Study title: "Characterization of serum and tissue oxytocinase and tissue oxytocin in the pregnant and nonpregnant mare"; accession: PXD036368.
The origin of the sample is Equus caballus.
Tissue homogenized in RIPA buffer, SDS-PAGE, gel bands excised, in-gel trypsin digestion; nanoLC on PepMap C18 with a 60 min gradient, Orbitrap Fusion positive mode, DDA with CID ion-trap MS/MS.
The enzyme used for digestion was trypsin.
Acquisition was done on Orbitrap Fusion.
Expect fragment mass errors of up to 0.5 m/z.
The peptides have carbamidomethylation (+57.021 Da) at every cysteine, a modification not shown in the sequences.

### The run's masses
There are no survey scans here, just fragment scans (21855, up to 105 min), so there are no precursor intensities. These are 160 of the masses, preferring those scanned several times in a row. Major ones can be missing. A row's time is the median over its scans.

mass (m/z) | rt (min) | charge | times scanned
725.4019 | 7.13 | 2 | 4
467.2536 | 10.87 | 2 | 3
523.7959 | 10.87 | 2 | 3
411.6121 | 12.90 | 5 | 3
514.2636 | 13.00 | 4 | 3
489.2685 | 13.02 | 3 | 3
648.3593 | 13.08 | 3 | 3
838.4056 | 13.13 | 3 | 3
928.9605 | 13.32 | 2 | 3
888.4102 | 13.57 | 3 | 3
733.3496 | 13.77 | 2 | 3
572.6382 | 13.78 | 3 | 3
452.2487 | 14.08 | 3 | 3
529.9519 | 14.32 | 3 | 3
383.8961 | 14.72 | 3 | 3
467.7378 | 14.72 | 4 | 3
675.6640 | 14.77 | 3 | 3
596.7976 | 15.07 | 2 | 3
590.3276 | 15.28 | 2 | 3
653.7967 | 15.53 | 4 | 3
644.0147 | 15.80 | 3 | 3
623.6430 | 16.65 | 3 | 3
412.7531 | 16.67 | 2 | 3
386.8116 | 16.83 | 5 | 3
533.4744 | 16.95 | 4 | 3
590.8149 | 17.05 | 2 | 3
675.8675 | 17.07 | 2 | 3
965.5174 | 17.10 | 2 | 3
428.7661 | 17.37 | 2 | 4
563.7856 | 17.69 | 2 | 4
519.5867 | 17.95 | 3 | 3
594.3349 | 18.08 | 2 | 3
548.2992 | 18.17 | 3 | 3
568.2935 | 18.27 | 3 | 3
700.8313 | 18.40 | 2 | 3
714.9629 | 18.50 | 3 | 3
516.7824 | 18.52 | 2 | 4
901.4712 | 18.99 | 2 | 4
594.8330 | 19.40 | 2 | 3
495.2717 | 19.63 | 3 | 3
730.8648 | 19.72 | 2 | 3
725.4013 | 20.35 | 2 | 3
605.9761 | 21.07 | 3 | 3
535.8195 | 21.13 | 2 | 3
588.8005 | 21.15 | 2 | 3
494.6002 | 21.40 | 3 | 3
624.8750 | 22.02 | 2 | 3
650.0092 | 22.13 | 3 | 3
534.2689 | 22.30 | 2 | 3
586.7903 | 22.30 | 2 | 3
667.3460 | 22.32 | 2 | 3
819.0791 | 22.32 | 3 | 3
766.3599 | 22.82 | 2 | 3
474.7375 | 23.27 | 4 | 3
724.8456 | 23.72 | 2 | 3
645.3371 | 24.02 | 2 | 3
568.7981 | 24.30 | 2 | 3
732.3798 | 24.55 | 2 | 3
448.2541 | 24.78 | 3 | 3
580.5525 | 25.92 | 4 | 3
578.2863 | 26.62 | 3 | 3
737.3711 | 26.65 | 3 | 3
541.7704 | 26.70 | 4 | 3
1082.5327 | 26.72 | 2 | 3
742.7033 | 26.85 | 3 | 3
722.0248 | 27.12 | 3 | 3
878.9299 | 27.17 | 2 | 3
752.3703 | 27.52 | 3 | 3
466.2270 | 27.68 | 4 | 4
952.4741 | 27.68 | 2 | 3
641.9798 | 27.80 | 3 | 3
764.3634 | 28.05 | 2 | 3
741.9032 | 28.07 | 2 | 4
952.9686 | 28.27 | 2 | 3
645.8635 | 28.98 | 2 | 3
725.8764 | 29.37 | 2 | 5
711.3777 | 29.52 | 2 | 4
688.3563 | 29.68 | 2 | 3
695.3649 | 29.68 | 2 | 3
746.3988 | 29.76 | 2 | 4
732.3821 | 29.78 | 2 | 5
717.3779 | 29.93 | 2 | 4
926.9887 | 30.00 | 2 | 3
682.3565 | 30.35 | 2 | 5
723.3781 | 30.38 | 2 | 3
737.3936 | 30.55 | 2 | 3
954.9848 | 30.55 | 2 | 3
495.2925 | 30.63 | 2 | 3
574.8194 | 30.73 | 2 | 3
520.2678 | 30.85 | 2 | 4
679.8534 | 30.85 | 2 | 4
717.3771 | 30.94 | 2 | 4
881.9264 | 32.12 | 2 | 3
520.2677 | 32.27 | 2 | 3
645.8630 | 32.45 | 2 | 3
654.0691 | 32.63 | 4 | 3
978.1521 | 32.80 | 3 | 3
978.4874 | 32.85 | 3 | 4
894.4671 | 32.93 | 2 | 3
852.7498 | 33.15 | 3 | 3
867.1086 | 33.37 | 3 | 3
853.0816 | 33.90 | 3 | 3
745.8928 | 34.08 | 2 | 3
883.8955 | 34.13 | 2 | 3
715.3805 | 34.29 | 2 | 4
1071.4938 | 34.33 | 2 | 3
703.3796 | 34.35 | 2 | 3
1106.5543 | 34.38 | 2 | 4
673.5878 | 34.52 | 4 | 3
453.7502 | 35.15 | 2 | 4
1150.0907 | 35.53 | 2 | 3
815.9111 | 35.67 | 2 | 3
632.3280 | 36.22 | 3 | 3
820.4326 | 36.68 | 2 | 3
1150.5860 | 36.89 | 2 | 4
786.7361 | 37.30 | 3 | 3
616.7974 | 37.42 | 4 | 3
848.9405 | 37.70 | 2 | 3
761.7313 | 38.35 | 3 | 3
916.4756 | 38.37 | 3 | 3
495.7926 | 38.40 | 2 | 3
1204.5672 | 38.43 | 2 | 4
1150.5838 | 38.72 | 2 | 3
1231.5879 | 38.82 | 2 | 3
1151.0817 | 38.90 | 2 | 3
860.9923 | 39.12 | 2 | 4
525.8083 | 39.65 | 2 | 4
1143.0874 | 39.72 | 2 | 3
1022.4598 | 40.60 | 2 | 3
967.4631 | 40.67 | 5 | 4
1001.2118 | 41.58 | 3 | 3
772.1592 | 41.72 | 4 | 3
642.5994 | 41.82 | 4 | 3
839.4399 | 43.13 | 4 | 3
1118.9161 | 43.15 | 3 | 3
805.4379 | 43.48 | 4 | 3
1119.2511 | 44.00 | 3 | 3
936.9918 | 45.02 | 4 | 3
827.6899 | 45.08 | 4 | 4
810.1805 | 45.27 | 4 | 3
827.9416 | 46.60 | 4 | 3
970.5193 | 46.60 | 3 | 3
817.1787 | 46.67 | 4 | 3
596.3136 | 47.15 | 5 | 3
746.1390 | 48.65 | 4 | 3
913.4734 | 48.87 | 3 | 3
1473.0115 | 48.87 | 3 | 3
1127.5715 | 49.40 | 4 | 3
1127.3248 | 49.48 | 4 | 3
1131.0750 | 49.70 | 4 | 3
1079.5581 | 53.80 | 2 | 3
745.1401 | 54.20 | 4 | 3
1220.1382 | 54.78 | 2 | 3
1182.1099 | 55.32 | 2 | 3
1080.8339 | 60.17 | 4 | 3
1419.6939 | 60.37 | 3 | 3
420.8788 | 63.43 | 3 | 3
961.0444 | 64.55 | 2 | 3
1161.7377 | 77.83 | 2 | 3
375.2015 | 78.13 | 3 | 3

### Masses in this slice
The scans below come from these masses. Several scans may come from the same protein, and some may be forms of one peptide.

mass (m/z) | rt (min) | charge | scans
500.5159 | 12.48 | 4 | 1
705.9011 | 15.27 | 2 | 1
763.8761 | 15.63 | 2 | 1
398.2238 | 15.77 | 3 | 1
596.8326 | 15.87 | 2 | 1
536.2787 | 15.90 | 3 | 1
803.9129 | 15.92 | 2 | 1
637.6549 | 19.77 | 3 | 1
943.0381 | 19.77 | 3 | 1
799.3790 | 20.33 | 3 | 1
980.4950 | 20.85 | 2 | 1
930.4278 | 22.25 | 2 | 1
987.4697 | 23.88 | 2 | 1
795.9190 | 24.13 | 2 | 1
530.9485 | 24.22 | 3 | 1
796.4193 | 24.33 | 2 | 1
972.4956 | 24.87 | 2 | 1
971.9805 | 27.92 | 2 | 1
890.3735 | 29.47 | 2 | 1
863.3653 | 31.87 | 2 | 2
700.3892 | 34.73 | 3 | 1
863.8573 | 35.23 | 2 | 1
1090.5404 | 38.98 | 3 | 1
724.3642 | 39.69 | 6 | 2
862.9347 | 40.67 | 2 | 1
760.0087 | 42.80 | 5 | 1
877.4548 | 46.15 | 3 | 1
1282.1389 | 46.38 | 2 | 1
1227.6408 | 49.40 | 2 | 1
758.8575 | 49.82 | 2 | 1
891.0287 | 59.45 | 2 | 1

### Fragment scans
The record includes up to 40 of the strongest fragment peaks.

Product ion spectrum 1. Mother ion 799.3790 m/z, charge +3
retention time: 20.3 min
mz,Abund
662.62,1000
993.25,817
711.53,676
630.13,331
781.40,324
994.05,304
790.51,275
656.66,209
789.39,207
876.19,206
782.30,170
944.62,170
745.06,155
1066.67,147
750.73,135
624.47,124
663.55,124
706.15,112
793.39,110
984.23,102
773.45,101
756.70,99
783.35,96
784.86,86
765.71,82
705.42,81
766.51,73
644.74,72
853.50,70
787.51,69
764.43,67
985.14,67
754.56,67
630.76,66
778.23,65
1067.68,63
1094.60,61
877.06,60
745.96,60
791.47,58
Leading candidate: TSPGCHCPPGPPGPTGRPGLPGDK (0.60)
Peak identities: 793.39 precursor-H2O(3+), 1094.60 y11

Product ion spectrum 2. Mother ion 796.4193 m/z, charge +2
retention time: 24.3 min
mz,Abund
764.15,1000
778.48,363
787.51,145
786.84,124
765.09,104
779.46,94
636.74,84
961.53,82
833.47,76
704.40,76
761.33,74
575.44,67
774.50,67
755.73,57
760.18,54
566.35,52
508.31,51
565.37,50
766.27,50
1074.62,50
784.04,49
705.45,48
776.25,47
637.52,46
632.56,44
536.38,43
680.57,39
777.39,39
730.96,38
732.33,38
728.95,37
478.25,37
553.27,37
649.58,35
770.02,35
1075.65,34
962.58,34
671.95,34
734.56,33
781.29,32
Leading candidate: ALM[Oxidation]NALKEEGFPVR isolated at M+1 (0.75)
Peak identities: 575.44 y5, 704.40 y6, 786.84 precursor-H2O(2+), 833.47 y7, 961.53 y8, 962.58 y8 isotope, 1074.62 y9, 1075.65 y9 isotope

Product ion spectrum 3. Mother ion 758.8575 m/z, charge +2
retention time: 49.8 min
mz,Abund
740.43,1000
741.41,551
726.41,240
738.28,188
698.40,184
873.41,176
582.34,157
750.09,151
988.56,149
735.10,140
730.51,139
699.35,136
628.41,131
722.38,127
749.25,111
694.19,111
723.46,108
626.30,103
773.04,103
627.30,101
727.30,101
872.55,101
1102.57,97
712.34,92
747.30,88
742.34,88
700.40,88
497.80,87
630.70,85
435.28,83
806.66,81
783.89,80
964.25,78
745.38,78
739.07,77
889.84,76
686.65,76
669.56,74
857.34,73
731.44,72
Leading candidate: EDGLNDFGSFFLR (0.99)
Peak identities: 435.28 y3, 582.34 y4, 626.30 b6-H2O, 669.56 y5, 726.41 y6, 727.30 y6 isotope, 750.09 precursor-H2O(2+), 873.41 y7, 988.56 y8, 1102.57 y9

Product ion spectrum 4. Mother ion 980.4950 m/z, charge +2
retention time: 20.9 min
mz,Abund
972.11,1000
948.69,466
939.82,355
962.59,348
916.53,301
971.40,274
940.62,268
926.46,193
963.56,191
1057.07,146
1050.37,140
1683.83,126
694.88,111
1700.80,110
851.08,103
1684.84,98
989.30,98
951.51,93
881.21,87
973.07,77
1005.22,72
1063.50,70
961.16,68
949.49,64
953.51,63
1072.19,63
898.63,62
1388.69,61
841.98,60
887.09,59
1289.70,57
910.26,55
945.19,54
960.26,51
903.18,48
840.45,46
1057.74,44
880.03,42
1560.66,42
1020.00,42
Leading candidate: QATVGDVNTERPGM[Oxidation]LDLK (0.90)
Peak identities: 694.88 y12(2+), 851.08 b16(2+), 881.21 y16(2+), 916.53 y17(2+), 971.40 precursor-H2O(2+), 1289.70 y11, 1388.69 y12, 1560.66 y14, 1683.83 b16-NH3, 1684.84 b16-NH3 isotope, 1700.80 b16

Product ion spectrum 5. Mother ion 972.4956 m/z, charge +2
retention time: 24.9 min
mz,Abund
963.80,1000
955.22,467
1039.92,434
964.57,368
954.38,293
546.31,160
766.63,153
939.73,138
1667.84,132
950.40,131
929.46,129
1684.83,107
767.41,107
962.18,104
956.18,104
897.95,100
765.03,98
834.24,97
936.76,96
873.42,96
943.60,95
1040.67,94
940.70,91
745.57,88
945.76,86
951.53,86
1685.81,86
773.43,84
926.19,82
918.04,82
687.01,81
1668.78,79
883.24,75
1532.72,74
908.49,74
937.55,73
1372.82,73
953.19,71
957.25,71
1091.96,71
Compared with scan 4, the neutral mass is about 16.00 Da lighter. Shifted by that mass, divided by the ion's charge: scan 4's b16 to 1684.83, y12 to 1372.82, y12(2+) to 687.01, y16(2+) to 873.42, y17(2+) to 908.49.
Leading candidate: QATVGDVNTERPGMLDLK (0.90)
Peak identities: 687.01 y12(2+), 773.43 y7, 873.42 y16(2+), 908.49 y17(2+), 929.46 y8, 963.80 precursor-H2O(2+), 1372.82 y12, 1667.84 b16-NH3, 1668.78 b16-NH3 isotope, 1684.83 b16, 1685.81 b16 isotope

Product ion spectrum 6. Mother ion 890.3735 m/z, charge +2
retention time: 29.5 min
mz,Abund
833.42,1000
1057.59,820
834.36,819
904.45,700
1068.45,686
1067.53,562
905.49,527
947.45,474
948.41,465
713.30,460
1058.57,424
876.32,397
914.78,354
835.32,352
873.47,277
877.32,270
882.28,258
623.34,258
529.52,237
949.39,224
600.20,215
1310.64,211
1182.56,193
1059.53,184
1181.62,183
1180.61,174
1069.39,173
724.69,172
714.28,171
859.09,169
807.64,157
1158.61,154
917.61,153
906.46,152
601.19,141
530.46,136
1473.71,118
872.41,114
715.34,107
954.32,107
Leading candidate: M[Oxidation]CYEIYAPICGSDGK (0.90)
Peak identities: 600.20 b4, 623.34 y6, 713.30 b5, 714.28 b5 isotope, 833.42 y8, 876.32 b6, 877.32 b6 isotope, 904.45 y9, 947.45 b7, 1067.53 y10, 1180.61 y11

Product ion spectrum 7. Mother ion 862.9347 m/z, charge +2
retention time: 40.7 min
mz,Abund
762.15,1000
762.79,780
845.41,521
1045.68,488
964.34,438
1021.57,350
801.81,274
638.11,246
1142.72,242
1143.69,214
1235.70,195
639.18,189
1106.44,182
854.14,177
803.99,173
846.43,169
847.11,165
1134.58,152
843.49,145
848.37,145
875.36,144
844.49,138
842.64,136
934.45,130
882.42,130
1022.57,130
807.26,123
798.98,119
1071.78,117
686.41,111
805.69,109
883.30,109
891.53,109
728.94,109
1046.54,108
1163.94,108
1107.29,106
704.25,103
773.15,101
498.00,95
Leading candidate: TM[Oxidation]QLTISDLESTLEK (0.90)
Peak identities: 686.41 b6-H2O, 704.25 b6, 854.14 precursor-H2O(2+), 934.45 y8, 1021.57 y9, 1022.57 y9 isotope, 1134.58 y10, 1235.70 y11 or b11

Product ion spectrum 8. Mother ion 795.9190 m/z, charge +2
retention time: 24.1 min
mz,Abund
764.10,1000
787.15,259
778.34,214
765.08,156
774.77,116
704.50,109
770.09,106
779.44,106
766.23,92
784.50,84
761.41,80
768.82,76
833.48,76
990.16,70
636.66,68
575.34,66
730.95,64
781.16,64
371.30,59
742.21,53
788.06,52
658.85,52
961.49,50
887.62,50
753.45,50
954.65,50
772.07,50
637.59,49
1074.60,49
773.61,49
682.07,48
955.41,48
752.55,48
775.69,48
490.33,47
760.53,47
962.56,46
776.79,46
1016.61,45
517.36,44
Leading candidate: ALM[Oxidation]NALKEEGFPVR (0.99)
Peak identities: 371.30 y3, 517.36 b5, 575.34 y5, 704.50 y6, 760.53 y13(2+), 787.15 precursor-H2O(2+), 833.48 y7, 887.62 b8, 961.49 y8, 1016.61 b9, 1074.60 y9

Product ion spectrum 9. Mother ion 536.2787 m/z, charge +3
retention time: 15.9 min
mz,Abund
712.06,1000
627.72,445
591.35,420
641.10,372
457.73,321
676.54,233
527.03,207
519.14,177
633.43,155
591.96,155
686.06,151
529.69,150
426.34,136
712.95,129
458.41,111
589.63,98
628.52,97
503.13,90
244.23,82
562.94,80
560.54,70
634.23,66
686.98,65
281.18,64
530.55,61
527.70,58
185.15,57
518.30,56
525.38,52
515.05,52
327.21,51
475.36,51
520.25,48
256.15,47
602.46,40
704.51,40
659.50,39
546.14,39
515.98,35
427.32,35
Leading candidate: ALAAVGYDVEKNNSR (0.90)
Peak identities: 185.15 b2, 244.23 y2-H2O, 256.15 b3, 327.21 b4, 426.34 b5, 427.32 b5 isotope, 562.94 y9(2+), 591.35 y10(2+), 641.10 y11(2+), 676.54 y12(2+), 712.06 y13(2+)

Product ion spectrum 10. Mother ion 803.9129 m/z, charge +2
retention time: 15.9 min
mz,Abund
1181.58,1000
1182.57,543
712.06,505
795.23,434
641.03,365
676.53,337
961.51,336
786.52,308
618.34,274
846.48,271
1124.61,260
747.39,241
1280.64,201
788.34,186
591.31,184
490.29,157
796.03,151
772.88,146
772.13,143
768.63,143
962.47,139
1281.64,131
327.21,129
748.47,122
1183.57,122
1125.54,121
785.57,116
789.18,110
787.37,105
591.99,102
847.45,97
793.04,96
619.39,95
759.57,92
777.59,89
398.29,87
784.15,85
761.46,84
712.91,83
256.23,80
The same neutral mass as scan 9, at another charge and at about the same time. Shared peaks include scan 9's b3, b4, y10(2+), y11(2+), y12(2+) and y13(2+).
Leading candidate: ALAAVGYDVEKNNSR (0.99)
Peak identities: 256.23 b3, 327.21 b4, 398.29 a5, 490.29 y4, 591.31 y10(2+), 618.34 y5, 619.39 y5 isotope, 641.03 y11(2+), 676.53 y12(2+), 712.06 y13(2+), 747.39 y6, 748.47 y6 isotope, 759.57 y14-H2O(2+), 761.46 b8, 768.63 y14(2+), 795.23 precursor-H2O(2+), 846.48 y7, 847.45 y7 isotope, 961.51 y8, 962.47 y8 isotope, 1124.61 y9, 1125.54 y9 isotope, 1181.58 y10, 1182.57 y10 isotope, 1280.64 y11, 1281.64 y11 isotope

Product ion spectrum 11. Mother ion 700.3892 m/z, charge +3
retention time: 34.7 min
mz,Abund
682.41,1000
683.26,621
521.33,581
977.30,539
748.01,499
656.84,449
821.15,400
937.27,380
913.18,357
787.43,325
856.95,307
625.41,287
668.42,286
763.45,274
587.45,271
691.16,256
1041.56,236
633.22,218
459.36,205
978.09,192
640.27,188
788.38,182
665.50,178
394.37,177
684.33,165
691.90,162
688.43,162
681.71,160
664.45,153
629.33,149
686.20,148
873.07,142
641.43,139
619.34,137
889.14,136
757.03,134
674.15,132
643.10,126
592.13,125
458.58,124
Leading candidate: LIQACALKGDLESIQAIQK (0.99)
Peak identities: 394.37 y7(2+), 459.36 y4, 587.45 y5, 640.27 b6-NH3, 656.84 b12(2+), 665.50 y12(2+), 682.41 y6-H2O, 748.01 b14-H2O(2+), 757.03 b14(2+), 787.43 y7, 788.38 y7 isotope, 821.15 b15(2+), 856.95 b16(2+), 873.07 y16(2+), 913.18 b17(2+), 937.27 y17(2+), 977.30 b18(2+)

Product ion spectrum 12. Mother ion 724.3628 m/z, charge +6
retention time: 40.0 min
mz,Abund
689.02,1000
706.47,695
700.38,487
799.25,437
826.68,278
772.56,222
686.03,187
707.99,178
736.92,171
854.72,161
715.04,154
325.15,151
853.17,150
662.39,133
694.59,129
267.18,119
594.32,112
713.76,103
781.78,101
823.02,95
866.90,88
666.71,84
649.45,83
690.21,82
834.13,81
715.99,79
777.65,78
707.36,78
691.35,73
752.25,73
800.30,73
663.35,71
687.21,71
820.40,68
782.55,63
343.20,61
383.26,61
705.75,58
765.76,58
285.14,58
Leading candidate: unassigned

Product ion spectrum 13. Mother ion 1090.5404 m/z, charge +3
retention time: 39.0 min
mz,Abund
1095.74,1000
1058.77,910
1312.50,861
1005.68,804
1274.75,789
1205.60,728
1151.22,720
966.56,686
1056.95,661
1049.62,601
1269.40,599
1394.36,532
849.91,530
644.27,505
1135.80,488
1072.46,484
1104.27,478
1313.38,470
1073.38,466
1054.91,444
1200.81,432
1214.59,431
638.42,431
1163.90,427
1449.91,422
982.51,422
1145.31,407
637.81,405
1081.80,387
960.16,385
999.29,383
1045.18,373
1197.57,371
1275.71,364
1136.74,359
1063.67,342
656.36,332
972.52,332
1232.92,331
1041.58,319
Leading candidate: VGVVQYSHEGTFEAIQLDDERIN[Deamidated]SLSSFK (0.30); else VGVVQYSHEGTFEAIQ[Deamidated]LDDERINSLSSFK (0.15); else VGVVQYSHEGTFEAIQLDDERINSLSSFK isolated at M+1 (0.10)
Peak identities for the leading candidate: 1005.68 y26(3+), 1045.18 b19(2+), 1056.95 y18(2+), 1200.81 y21(2+), 1269.40 y22(2+), 1312.50 y23(2+), 1394.36 y24(2+)

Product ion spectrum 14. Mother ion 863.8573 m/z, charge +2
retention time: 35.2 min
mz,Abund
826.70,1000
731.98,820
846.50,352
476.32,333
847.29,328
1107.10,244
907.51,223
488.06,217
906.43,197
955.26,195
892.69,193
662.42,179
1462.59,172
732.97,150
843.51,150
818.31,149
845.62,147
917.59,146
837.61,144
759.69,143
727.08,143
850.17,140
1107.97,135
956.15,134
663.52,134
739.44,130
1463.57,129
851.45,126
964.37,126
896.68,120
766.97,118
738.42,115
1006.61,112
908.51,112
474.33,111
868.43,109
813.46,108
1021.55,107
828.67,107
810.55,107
Leading candidate: TYGN[Deamidated]DCFFCSEVVK (0.80)
Peak identities: 474.33 y4, 731.98 y12(2+), 813.46 y13(2+), 851.45 y7-NH3, 868.43 y7, 1462.59 y12

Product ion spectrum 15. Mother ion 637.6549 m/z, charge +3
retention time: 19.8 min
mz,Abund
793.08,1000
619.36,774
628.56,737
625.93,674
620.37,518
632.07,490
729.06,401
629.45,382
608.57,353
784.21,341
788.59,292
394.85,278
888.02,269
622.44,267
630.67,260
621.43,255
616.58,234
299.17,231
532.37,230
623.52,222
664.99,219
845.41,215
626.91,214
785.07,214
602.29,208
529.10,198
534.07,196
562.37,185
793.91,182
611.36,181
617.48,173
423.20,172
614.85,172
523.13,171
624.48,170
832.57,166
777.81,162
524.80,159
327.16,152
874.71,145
Leading candidate: YYQQLKLEGPGEQETK (0.99)
Peak identities: 299.17 a2, 327.16 b2, 394.85 y7(2+), 423.20 y8(2+), 524.80 b8-H2O(2+), 529.10 y14(3+), 534.07 b8(2+), 562.37 b9(2+), 608.57 y11(2+), 632.07 precursor-H2O(3+), 664.99 y12(2+), 729.06 y13(2+), 793.08 y14(2+), 832.57 b14(2+), 845.41 y8, 874.71 y15(2+)

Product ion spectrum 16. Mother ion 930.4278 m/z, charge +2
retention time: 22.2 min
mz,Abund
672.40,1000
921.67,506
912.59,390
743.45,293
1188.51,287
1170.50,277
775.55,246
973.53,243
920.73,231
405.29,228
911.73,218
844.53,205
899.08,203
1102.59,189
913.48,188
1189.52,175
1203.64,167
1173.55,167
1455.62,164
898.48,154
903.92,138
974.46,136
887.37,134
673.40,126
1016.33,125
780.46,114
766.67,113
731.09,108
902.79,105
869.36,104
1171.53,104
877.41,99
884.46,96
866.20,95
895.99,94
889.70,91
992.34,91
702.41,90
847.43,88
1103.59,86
Leading candidate: YFAGTM[Oxidation]AEETAPAVTER (0.99)
Peak identities: 405.29 y3, 672.40 y6, 673.40 y6 isotope, 743.45 y7, 775.55 y15(2+), 844.53 y8, 869.36 b8-H2O, 887.37 b8, 921.67 precursor-H2O(2+), 973.53 y9, 974.46 y9 isotope, 1016.33 b9, 1102.59 y10, 1103.59 y10 isotope, 1170.50 b11-H2O, 1171.53 b11-H2O isotope, 1173.55 y11, 1188.51 b11, 1189.52 b11 isotope, 1455.62 b14

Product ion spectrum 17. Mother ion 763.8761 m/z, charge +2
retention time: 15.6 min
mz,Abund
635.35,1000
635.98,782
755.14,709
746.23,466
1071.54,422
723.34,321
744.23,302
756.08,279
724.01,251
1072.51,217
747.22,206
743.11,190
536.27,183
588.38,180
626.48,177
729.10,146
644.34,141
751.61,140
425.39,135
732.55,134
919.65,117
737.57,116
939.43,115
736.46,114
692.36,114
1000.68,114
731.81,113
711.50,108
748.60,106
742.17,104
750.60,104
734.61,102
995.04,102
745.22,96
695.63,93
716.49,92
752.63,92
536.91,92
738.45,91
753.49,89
Leading candidate: SGLPTPEEQPTSQR (0.90)
Peak identities: 536.27 y9(2+) or b6-NH3, 588.38 y5, 635.35 y11(2+), 716.49 y6, 755.14 precursor-H2O(2+), 939.43 b9, 1071.54 y9, 1072.51 y9 isotope

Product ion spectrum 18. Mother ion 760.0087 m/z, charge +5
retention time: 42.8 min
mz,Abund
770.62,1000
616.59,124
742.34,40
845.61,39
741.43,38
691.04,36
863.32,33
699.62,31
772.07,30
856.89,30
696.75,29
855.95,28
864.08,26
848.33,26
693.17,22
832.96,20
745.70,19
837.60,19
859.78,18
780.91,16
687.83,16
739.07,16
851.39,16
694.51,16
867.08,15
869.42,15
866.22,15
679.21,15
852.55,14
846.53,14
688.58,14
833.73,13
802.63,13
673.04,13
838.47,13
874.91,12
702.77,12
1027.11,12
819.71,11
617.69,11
Leading candidate: none found

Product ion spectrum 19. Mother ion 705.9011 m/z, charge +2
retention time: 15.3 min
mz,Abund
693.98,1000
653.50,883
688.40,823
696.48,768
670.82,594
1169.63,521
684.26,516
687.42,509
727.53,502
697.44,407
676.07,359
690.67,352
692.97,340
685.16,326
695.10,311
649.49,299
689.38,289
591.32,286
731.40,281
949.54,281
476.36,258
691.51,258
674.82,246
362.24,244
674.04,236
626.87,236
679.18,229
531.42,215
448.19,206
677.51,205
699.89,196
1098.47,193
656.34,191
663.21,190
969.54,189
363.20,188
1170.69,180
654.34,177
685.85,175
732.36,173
Leading candidate: LKAENQPVGDVLK (0.99)
Peak identities: 531.42 y5, 649.49 y12(2+), 656.34 a6, 684.26 b6, 696.48 precursor-H2O(2+), 727.53 y7, 969.54 y9, 1098.47 y10, 1169.63 y11, 1170.69 y11 isotope

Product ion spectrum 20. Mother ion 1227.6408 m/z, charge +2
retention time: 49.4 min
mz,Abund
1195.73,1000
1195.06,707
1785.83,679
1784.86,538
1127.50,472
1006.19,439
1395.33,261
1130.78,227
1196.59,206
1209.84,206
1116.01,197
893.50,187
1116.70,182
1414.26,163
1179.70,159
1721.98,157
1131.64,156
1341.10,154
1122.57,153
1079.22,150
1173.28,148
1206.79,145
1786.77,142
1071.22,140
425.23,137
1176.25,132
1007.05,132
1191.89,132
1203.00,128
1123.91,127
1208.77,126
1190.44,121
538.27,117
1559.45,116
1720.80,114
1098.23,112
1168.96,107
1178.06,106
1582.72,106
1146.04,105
Leading candidate: SLLELIP[Oxidation]ELTEKEEAYTSIMK isolated at M+1 (0.30); else SLLELIPELTEKEEAYTSIM[Oxidation]K isolated at M+1 (0.30)
These differ only in where the modification sits.
Peak identities for the leading candidate: 425.23 b4-H2O, 538.27 b5-H2O, 893.50 b8-H2O, 1006.19 y17(2+), 1127.50 y19(2+), 1784.86 y15, 1785.83 y15 isotope

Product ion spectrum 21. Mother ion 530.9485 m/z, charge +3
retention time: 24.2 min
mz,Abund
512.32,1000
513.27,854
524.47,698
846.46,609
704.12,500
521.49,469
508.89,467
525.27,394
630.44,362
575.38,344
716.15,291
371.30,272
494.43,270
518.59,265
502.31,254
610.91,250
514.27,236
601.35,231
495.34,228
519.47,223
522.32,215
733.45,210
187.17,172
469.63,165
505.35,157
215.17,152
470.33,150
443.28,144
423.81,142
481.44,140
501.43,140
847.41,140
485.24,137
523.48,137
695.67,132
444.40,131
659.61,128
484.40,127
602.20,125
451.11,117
Leading candidate: ALM[Oxidation]NALKEEGFPVR (0.90)
Peak identities: 371.30 y3, 481.44 y8(2+), 501.43 y4-NH3 or y13-H2O(3+), 508.89 b9(2+), 518.59 y4, 575.38 y5, 610.91 b11(2+), 630.44 b6 or y11(2+), 659.61 b12(2+), 704.12 y12(2+)

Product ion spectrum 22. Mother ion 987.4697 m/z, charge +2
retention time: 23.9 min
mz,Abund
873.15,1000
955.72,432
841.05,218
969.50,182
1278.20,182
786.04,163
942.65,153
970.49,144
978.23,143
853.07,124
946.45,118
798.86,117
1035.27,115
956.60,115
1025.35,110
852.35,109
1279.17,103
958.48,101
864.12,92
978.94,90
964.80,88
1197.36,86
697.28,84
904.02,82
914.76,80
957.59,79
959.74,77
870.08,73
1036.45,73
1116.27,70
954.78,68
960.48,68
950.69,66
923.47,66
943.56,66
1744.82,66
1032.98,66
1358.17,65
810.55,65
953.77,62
Leading candidate: TKPADDEM[Oxidation]LFIYSHYK (0.90)
Peak identities: 697.28 y5, 810.55 y6, 864.12 y14-H2O(2+), 873.15 y14(2+), 978.23 precursor-H2O(2+), 1744.82 y14

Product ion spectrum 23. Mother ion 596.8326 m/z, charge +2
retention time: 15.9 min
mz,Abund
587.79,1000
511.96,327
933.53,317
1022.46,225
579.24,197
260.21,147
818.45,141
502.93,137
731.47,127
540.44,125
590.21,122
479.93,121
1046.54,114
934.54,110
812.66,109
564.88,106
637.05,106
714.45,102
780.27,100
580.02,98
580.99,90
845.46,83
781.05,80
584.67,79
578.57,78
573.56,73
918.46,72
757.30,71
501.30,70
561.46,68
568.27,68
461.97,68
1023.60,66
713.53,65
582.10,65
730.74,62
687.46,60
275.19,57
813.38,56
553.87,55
Leading candidate: AYINKVEDLK (0.99)
Peak identities: 260.21 y2, 479.93 y8(2+), 561.46 y9(2+), 587.79 precursor-H2O(2+), 590.21 b5, 713.53 y6-H2O, 714.45 y6-NH3, 731.47 y6, 818.45 b7, 845.46 y7, 933.53 b8, 934.54 b8 isotope, 1046.54 b9

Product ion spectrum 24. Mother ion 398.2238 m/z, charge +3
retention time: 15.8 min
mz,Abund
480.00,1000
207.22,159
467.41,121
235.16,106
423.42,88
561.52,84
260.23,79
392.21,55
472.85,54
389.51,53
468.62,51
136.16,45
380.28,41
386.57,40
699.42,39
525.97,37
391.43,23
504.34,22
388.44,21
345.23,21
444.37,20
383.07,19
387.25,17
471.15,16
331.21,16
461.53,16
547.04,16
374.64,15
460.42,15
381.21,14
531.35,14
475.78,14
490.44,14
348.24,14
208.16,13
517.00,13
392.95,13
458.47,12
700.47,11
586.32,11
The same neutral mass as scan 23, at another charge and at about the same time. Recurring here: that scan's y2, y8(2+) and y9(2+).
Leading candidate: AYINKVEDLK (0.99)
Peak identities: 136.16 imm. Y, 207.22 a2, 235.16 b2, 260.23 y2, 345.23 b6(2+), 423.42 y7(2+), 444.37 b4-H2O, 467.41 b8(2+), 480.00 y8(2+), 504.34 y4, 561.52 y9(2+)

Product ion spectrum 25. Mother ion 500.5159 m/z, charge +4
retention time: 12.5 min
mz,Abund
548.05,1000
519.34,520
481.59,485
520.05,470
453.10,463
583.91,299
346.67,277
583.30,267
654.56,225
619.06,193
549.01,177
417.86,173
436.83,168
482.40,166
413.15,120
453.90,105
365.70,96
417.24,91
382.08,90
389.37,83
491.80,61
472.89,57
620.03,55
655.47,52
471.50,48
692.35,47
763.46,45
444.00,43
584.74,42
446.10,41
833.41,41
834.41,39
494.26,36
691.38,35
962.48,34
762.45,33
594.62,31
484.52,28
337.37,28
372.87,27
Leading candidate: VAHPNTAAAAGPVVRPCPGR isolated at M+1 (0.85)
Peak identities: 365.70 y10(3+), 382.08 b8(2+), 389.37 y11(3+), 413.15 y12(3+), 417.24 b9(2+), 436.83 y13(3+), 453.10 b10(2+), 481.59 b11(2+), 519.34 b5, 548.05 y10(2+), 583.30 y11(2+), 619.06 y12(2+), 654.56 y13(2+), 691.38 b7, 762.45 b8, 833.41 b9

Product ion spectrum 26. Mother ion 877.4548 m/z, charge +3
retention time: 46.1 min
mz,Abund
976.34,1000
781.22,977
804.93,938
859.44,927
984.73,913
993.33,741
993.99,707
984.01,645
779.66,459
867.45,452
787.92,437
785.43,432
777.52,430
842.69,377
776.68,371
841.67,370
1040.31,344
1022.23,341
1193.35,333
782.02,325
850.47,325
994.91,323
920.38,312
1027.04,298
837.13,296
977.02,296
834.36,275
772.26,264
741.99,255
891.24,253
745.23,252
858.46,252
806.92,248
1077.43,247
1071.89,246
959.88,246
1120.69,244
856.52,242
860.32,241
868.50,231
Leading candidate: YLNSFSHVGAGIVHAINYVVQDAR (0.90)
Peak identities: 741.99 b14(2+), 777.52 b15(2+), 834.36 b16(2+), 850.47 y7, 891.24 b17(2+), 959.88 y18(2+), 1022.23 b19(2+), 1071.89 b20(2+), 1077.43 y9 or y20(2+), 1120.69 y21(2+), 1193.35 b22(2+)

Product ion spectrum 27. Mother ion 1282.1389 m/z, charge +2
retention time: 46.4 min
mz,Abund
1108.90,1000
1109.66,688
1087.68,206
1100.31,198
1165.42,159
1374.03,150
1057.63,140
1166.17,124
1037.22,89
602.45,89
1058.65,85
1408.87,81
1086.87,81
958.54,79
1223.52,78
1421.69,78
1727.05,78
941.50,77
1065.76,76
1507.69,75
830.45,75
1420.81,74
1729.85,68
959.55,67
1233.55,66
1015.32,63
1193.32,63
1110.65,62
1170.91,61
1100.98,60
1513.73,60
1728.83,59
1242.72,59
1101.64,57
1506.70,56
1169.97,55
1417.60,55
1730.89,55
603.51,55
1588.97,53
Leading candidate: AYIPNFESENNNIVQEVNLDLK (0.90)
Peak identities: 602.45 y5, 830.45 y7, 941.50 y8-NH3, 958.54 y8, 1057.63 y9, 1058.65 y9 isotope, 1108.90 y19(2+), 1165.42 b10 or y20(2+), 1506.70 b13, 1728.83 y15, 1729.85 y15 isotope

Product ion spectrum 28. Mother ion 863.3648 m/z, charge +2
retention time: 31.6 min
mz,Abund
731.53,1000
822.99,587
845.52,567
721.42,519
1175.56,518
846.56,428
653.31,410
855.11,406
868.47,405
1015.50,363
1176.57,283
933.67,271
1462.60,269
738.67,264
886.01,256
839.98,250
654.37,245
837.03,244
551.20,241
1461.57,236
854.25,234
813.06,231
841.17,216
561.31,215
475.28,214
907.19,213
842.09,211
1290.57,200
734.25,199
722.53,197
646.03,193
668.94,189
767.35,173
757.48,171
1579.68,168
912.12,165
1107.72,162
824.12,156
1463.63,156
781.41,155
Leading candidate: TYGNDCFFCSEVVK (0.99)
Peak identities: 551.20 b5, 561.31 y5, 646.03 y10(2+), 721.42 y6, 722.53 y6 isotope, 731.53 y12(2+), 813.06 y13(2+), 854.25 precursor-H2O(2+), 868.47 y7, 1015.50 y8, 1175.56 y9, 1176.57 y9 isotope, 1290.57 y10, 1461.57 y12, 1462.60 b12-H2O, 1463.63 b12-H2O isotope, 1579.68 b13

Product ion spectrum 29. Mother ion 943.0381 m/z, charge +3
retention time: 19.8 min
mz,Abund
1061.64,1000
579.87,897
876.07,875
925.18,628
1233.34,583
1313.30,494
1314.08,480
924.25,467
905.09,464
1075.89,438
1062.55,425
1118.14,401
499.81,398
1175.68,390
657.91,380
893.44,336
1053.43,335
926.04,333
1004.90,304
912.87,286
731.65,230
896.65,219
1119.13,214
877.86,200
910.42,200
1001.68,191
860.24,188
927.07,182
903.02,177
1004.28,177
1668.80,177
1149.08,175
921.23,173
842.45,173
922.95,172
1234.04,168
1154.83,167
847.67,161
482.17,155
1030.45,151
Leading candidate: NSCDDINECEQFGVCPQNCHNTK isolated at M+1 (0.98)
Peak identities: 482.17 y4-NH3 or y12-H2O(3+), 499.81 y8(2+), 579.87 y9(2+), 657.91 y11(2+), 731.65 y12(2+), 860.24 y14(2+), 876.07 y21(3+), 905.09 y22(3+), 1004.90 y16(2+), 1061.64 y17(2+), 1118.14 y18(2+), 1175.68 y19(2+), 1233.34 y20(2+) or b20(2+), 1313.30 y21(2+), 1668.80 b14

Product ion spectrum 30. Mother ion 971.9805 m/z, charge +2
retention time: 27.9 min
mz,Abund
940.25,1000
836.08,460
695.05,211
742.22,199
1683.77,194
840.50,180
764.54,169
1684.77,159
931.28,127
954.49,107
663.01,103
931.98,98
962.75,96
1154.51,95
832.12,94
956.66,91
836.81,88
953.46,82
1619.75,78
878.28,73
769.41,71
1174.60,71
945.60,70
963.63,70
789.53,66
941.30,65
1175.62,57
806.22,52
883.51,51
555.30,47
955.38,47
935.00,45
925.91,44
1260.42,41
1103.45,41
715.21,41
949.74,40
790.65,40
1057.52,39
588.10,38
Leading candidate: [Gln->pyro-Glu]-QATVGDVNTERPGM[Oxidation]LDLK (0.90)
Peak identities: 555.30 b6, 695.05 y12(2+), 789.53 y7, 790.65 y7 isotope, 945.60 y8, 962.75 precursor-H2O(2+), 1057.52 y9-NH3, 1154.51 b11, 1683.77 b16, 1684.77 b16 isotope

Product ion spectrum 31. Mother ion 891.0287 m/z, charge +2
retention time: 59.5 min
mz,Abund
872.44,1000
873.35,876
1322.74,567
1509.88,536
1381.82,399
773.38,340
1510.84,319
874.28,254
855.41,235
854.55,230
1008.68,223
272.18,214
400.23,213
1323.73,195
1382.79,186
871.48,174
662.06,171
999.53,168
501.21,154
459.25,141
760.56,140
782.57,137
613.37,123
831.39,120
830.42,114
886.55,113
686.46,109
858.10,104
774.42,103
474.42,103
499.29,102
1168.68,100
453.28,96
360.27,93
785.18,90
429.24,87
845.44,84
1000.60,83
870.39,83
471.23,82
Leading candidate: LVFVPLLLLCNVQPR (0.99)
Peak identities: 272.18 y2, 360.27 b3, 400.23 y3, 459.25 b4, 499.29 y4, 613.37 y5, 662.06 y11(2+), 773.38 y6, 774.42 y6 isotope, 782.57 b7, 785.18 y13(2+), 886.55 y7, 999.53 y8, 1000.60 y8 isotope, 1008.68 b9, 1168.68 b10, 1322.74 y11, 1323.73 y11 isotope, 1381.82 b12, 1382.79 b12 isotope, 1509.88 b13, 1510.84 b13 isotope

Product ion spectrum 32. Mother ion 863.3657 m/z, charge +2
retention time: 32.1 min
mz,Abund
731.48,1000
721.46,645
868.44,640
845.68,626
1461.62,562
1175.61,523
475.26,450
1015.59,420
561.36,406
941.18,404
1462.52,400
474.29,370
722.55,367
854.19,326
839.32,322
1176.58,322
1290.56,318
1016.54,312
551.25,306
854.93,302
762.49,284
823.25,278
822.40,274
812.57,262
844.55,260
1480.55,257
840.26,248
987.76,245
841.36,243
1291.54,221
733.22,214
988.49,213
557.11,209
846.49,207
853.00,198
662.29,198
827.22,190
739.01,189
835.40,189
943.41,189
The same precursor as scan 28. Recurring here: scan 28's y5, y6, y7, y8, y9, y10, y12 and y12(2+).
Leading candidate: TYGNDCFFCSEVVK (0.99)
Peak identities: 474.29 y4, 551.25 b5, 561.36 y5, 721.46 y6, 722.55 y6 isotope, 731.48 y12(2+), 854.19 precursor-H2O(2+), 868.44 y7, 1015.59 y8, 1016.54 y8 isotope, 1175.61 y9, 1176.58 y9 isotope, 1290.56 y10, 1291.54 y10 isotope, 1461.62 y12, 1462.52 y12 isotope, 1480.55 b12

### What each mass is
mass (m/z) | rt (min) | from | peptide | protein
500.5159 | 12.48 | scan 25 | VAHPNTAAAAGPVVRPCPGR isolated at M+1 | AHSG
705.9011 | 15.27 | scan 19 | LKAENQPVGDVLK | LRPPRC
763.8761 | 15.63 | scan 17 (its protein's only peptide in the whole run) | SGLPTPEEQPTSQR | ATP13A1 (rests on one peptide)
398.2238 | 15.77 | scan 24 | AYINKVEDLK | DBI
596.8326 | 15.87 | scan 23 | AYINKVEDLK | DBI
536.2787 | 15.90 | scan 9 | ALAAVGYDVEKNNSR | a variant or close relative of H1-4
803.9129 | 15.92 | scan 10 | ALAAVGYDVEKNNSR | a variant or close relative of H1-4
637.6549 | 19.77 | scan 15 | YYQQLKLEGPGEQETK | SLC29A1
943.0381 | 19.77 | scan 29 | NSCDDINECEQFGVCPQNCHNTK isolated at M+1 | LRP2
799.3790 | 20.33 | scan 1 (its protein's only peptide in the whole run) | TSPGCHCPPGPPGPTGRPGLPGDK (uncertain) | COL13A1, if the peptide is right (rests on one peptide)
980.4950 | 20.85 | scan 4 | QATVGDVNTERPGM[Oxidation]LDLK | DBI
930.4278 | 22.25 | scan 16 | YFAGTM[Oxidation]AEETAPAVTER | RGN
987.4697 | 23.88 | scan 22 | TKPADDEM[Oxidation]LFIYSHYK | DBI
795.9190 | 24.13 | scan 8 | ALM[Oxidation]NALKEEGFPVR | LRPPRC
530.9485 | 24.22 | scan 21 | ALM[Oxidation]NALKEEGFPVR | LRPPRC
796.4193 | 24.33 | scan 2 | ALM[Oxidation]NALKEEGFPVR isolated at M+1 (uncertain) | LRPPRC, if the peptide is right
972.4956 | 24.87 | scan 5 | QATVGDVNTERPGMLDLK | DBI
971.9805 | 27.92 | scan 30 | [Gln->pyro-Glu]-QATVGDVNTERPGM[Oxidation]LDLK | DBI
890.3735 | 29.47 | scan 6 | M[Oxidation]CYEIYAPICGSDGK | SPINK9
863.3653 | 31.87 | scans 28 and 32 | TYGNDCFFCSEVVK | SPINK9
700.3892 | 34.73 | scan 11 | LIQACALKGDLESIQAIQK | LRPPRC
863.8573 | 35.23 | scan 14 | TYGN[Deamidated]DCFFCSEVVK (uncertain) | SPINK9, if the peptide is right
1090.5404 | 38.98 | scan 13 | VGVVQYSHEGTFEAIQLDDERIN[Deamidated]SLSSFK (only a guess) | COL6A2, if the peptide is right
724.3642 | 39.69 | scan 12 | unlabelled | -
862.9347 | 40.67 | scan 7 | TM[Oxidation]QLTISDLESTLEK | LRPPRC
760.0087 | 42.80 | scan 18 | unlabelled | -
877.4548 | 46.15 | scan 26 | YLNSFSHVGAGIVHAINYVVQDAR | COL6A2
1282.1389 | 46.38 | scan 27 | AYIPNFESENNNIVQEVNLDLK | LRP2
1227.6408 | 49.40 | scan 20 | SLLELIP[Oxidation]ELTEKEEAYTSIMK isolated at M+1 (only a guess) | LRPPRC, if the peptide is right
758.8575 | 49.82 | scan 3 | EDGLNDFGSFFLR | LRPPRC
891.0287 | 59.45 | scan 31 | LVFVPLLLLCNVQPR | SLC29A1

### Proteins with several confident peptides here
- Scans 3, 7, 8, 11, 19 and 21: 5 peptides of Leucine-rich PPR motif-containing protein, mitochondrial (LRPPRC, F6YN63). These scans cover residues 367-379, 426-439, 642-669 and 1130-1148 of its 1379 residues. Scans 2 and 20 may belong here too.
- Scans 4, 5, 22, 23, 24 and 30: 3 peptides of Acyl-CoA-binding protein (DBI, A0A5F5PJZ0). These scans cover residues 79-112 and 134-143 of its 148 residues.
- Scans 6, 28 and 32: 2 peptides of Serine peptidase inhibitor Kazal type 9 (SPINK9, A0A3Q2GVS1). These scans cover residues 45-73 of its 86 residues. Scan 14 may belong here too.
- Scans 15 and 31: 2 peptides of Solute carrier family 29 member 1 (SLC29A1, A0A3Q2HRQ8). These scans cover residues 326-341 and 461-475 of its 548 residues.
- Scans 27 and 29: 2 peptides of Low-density lipoprotein receptor-related protein 2 (LRP2, F6ZGI6). These scans cover residues 4009-4031 and 4124-4145 of its 4662 residues.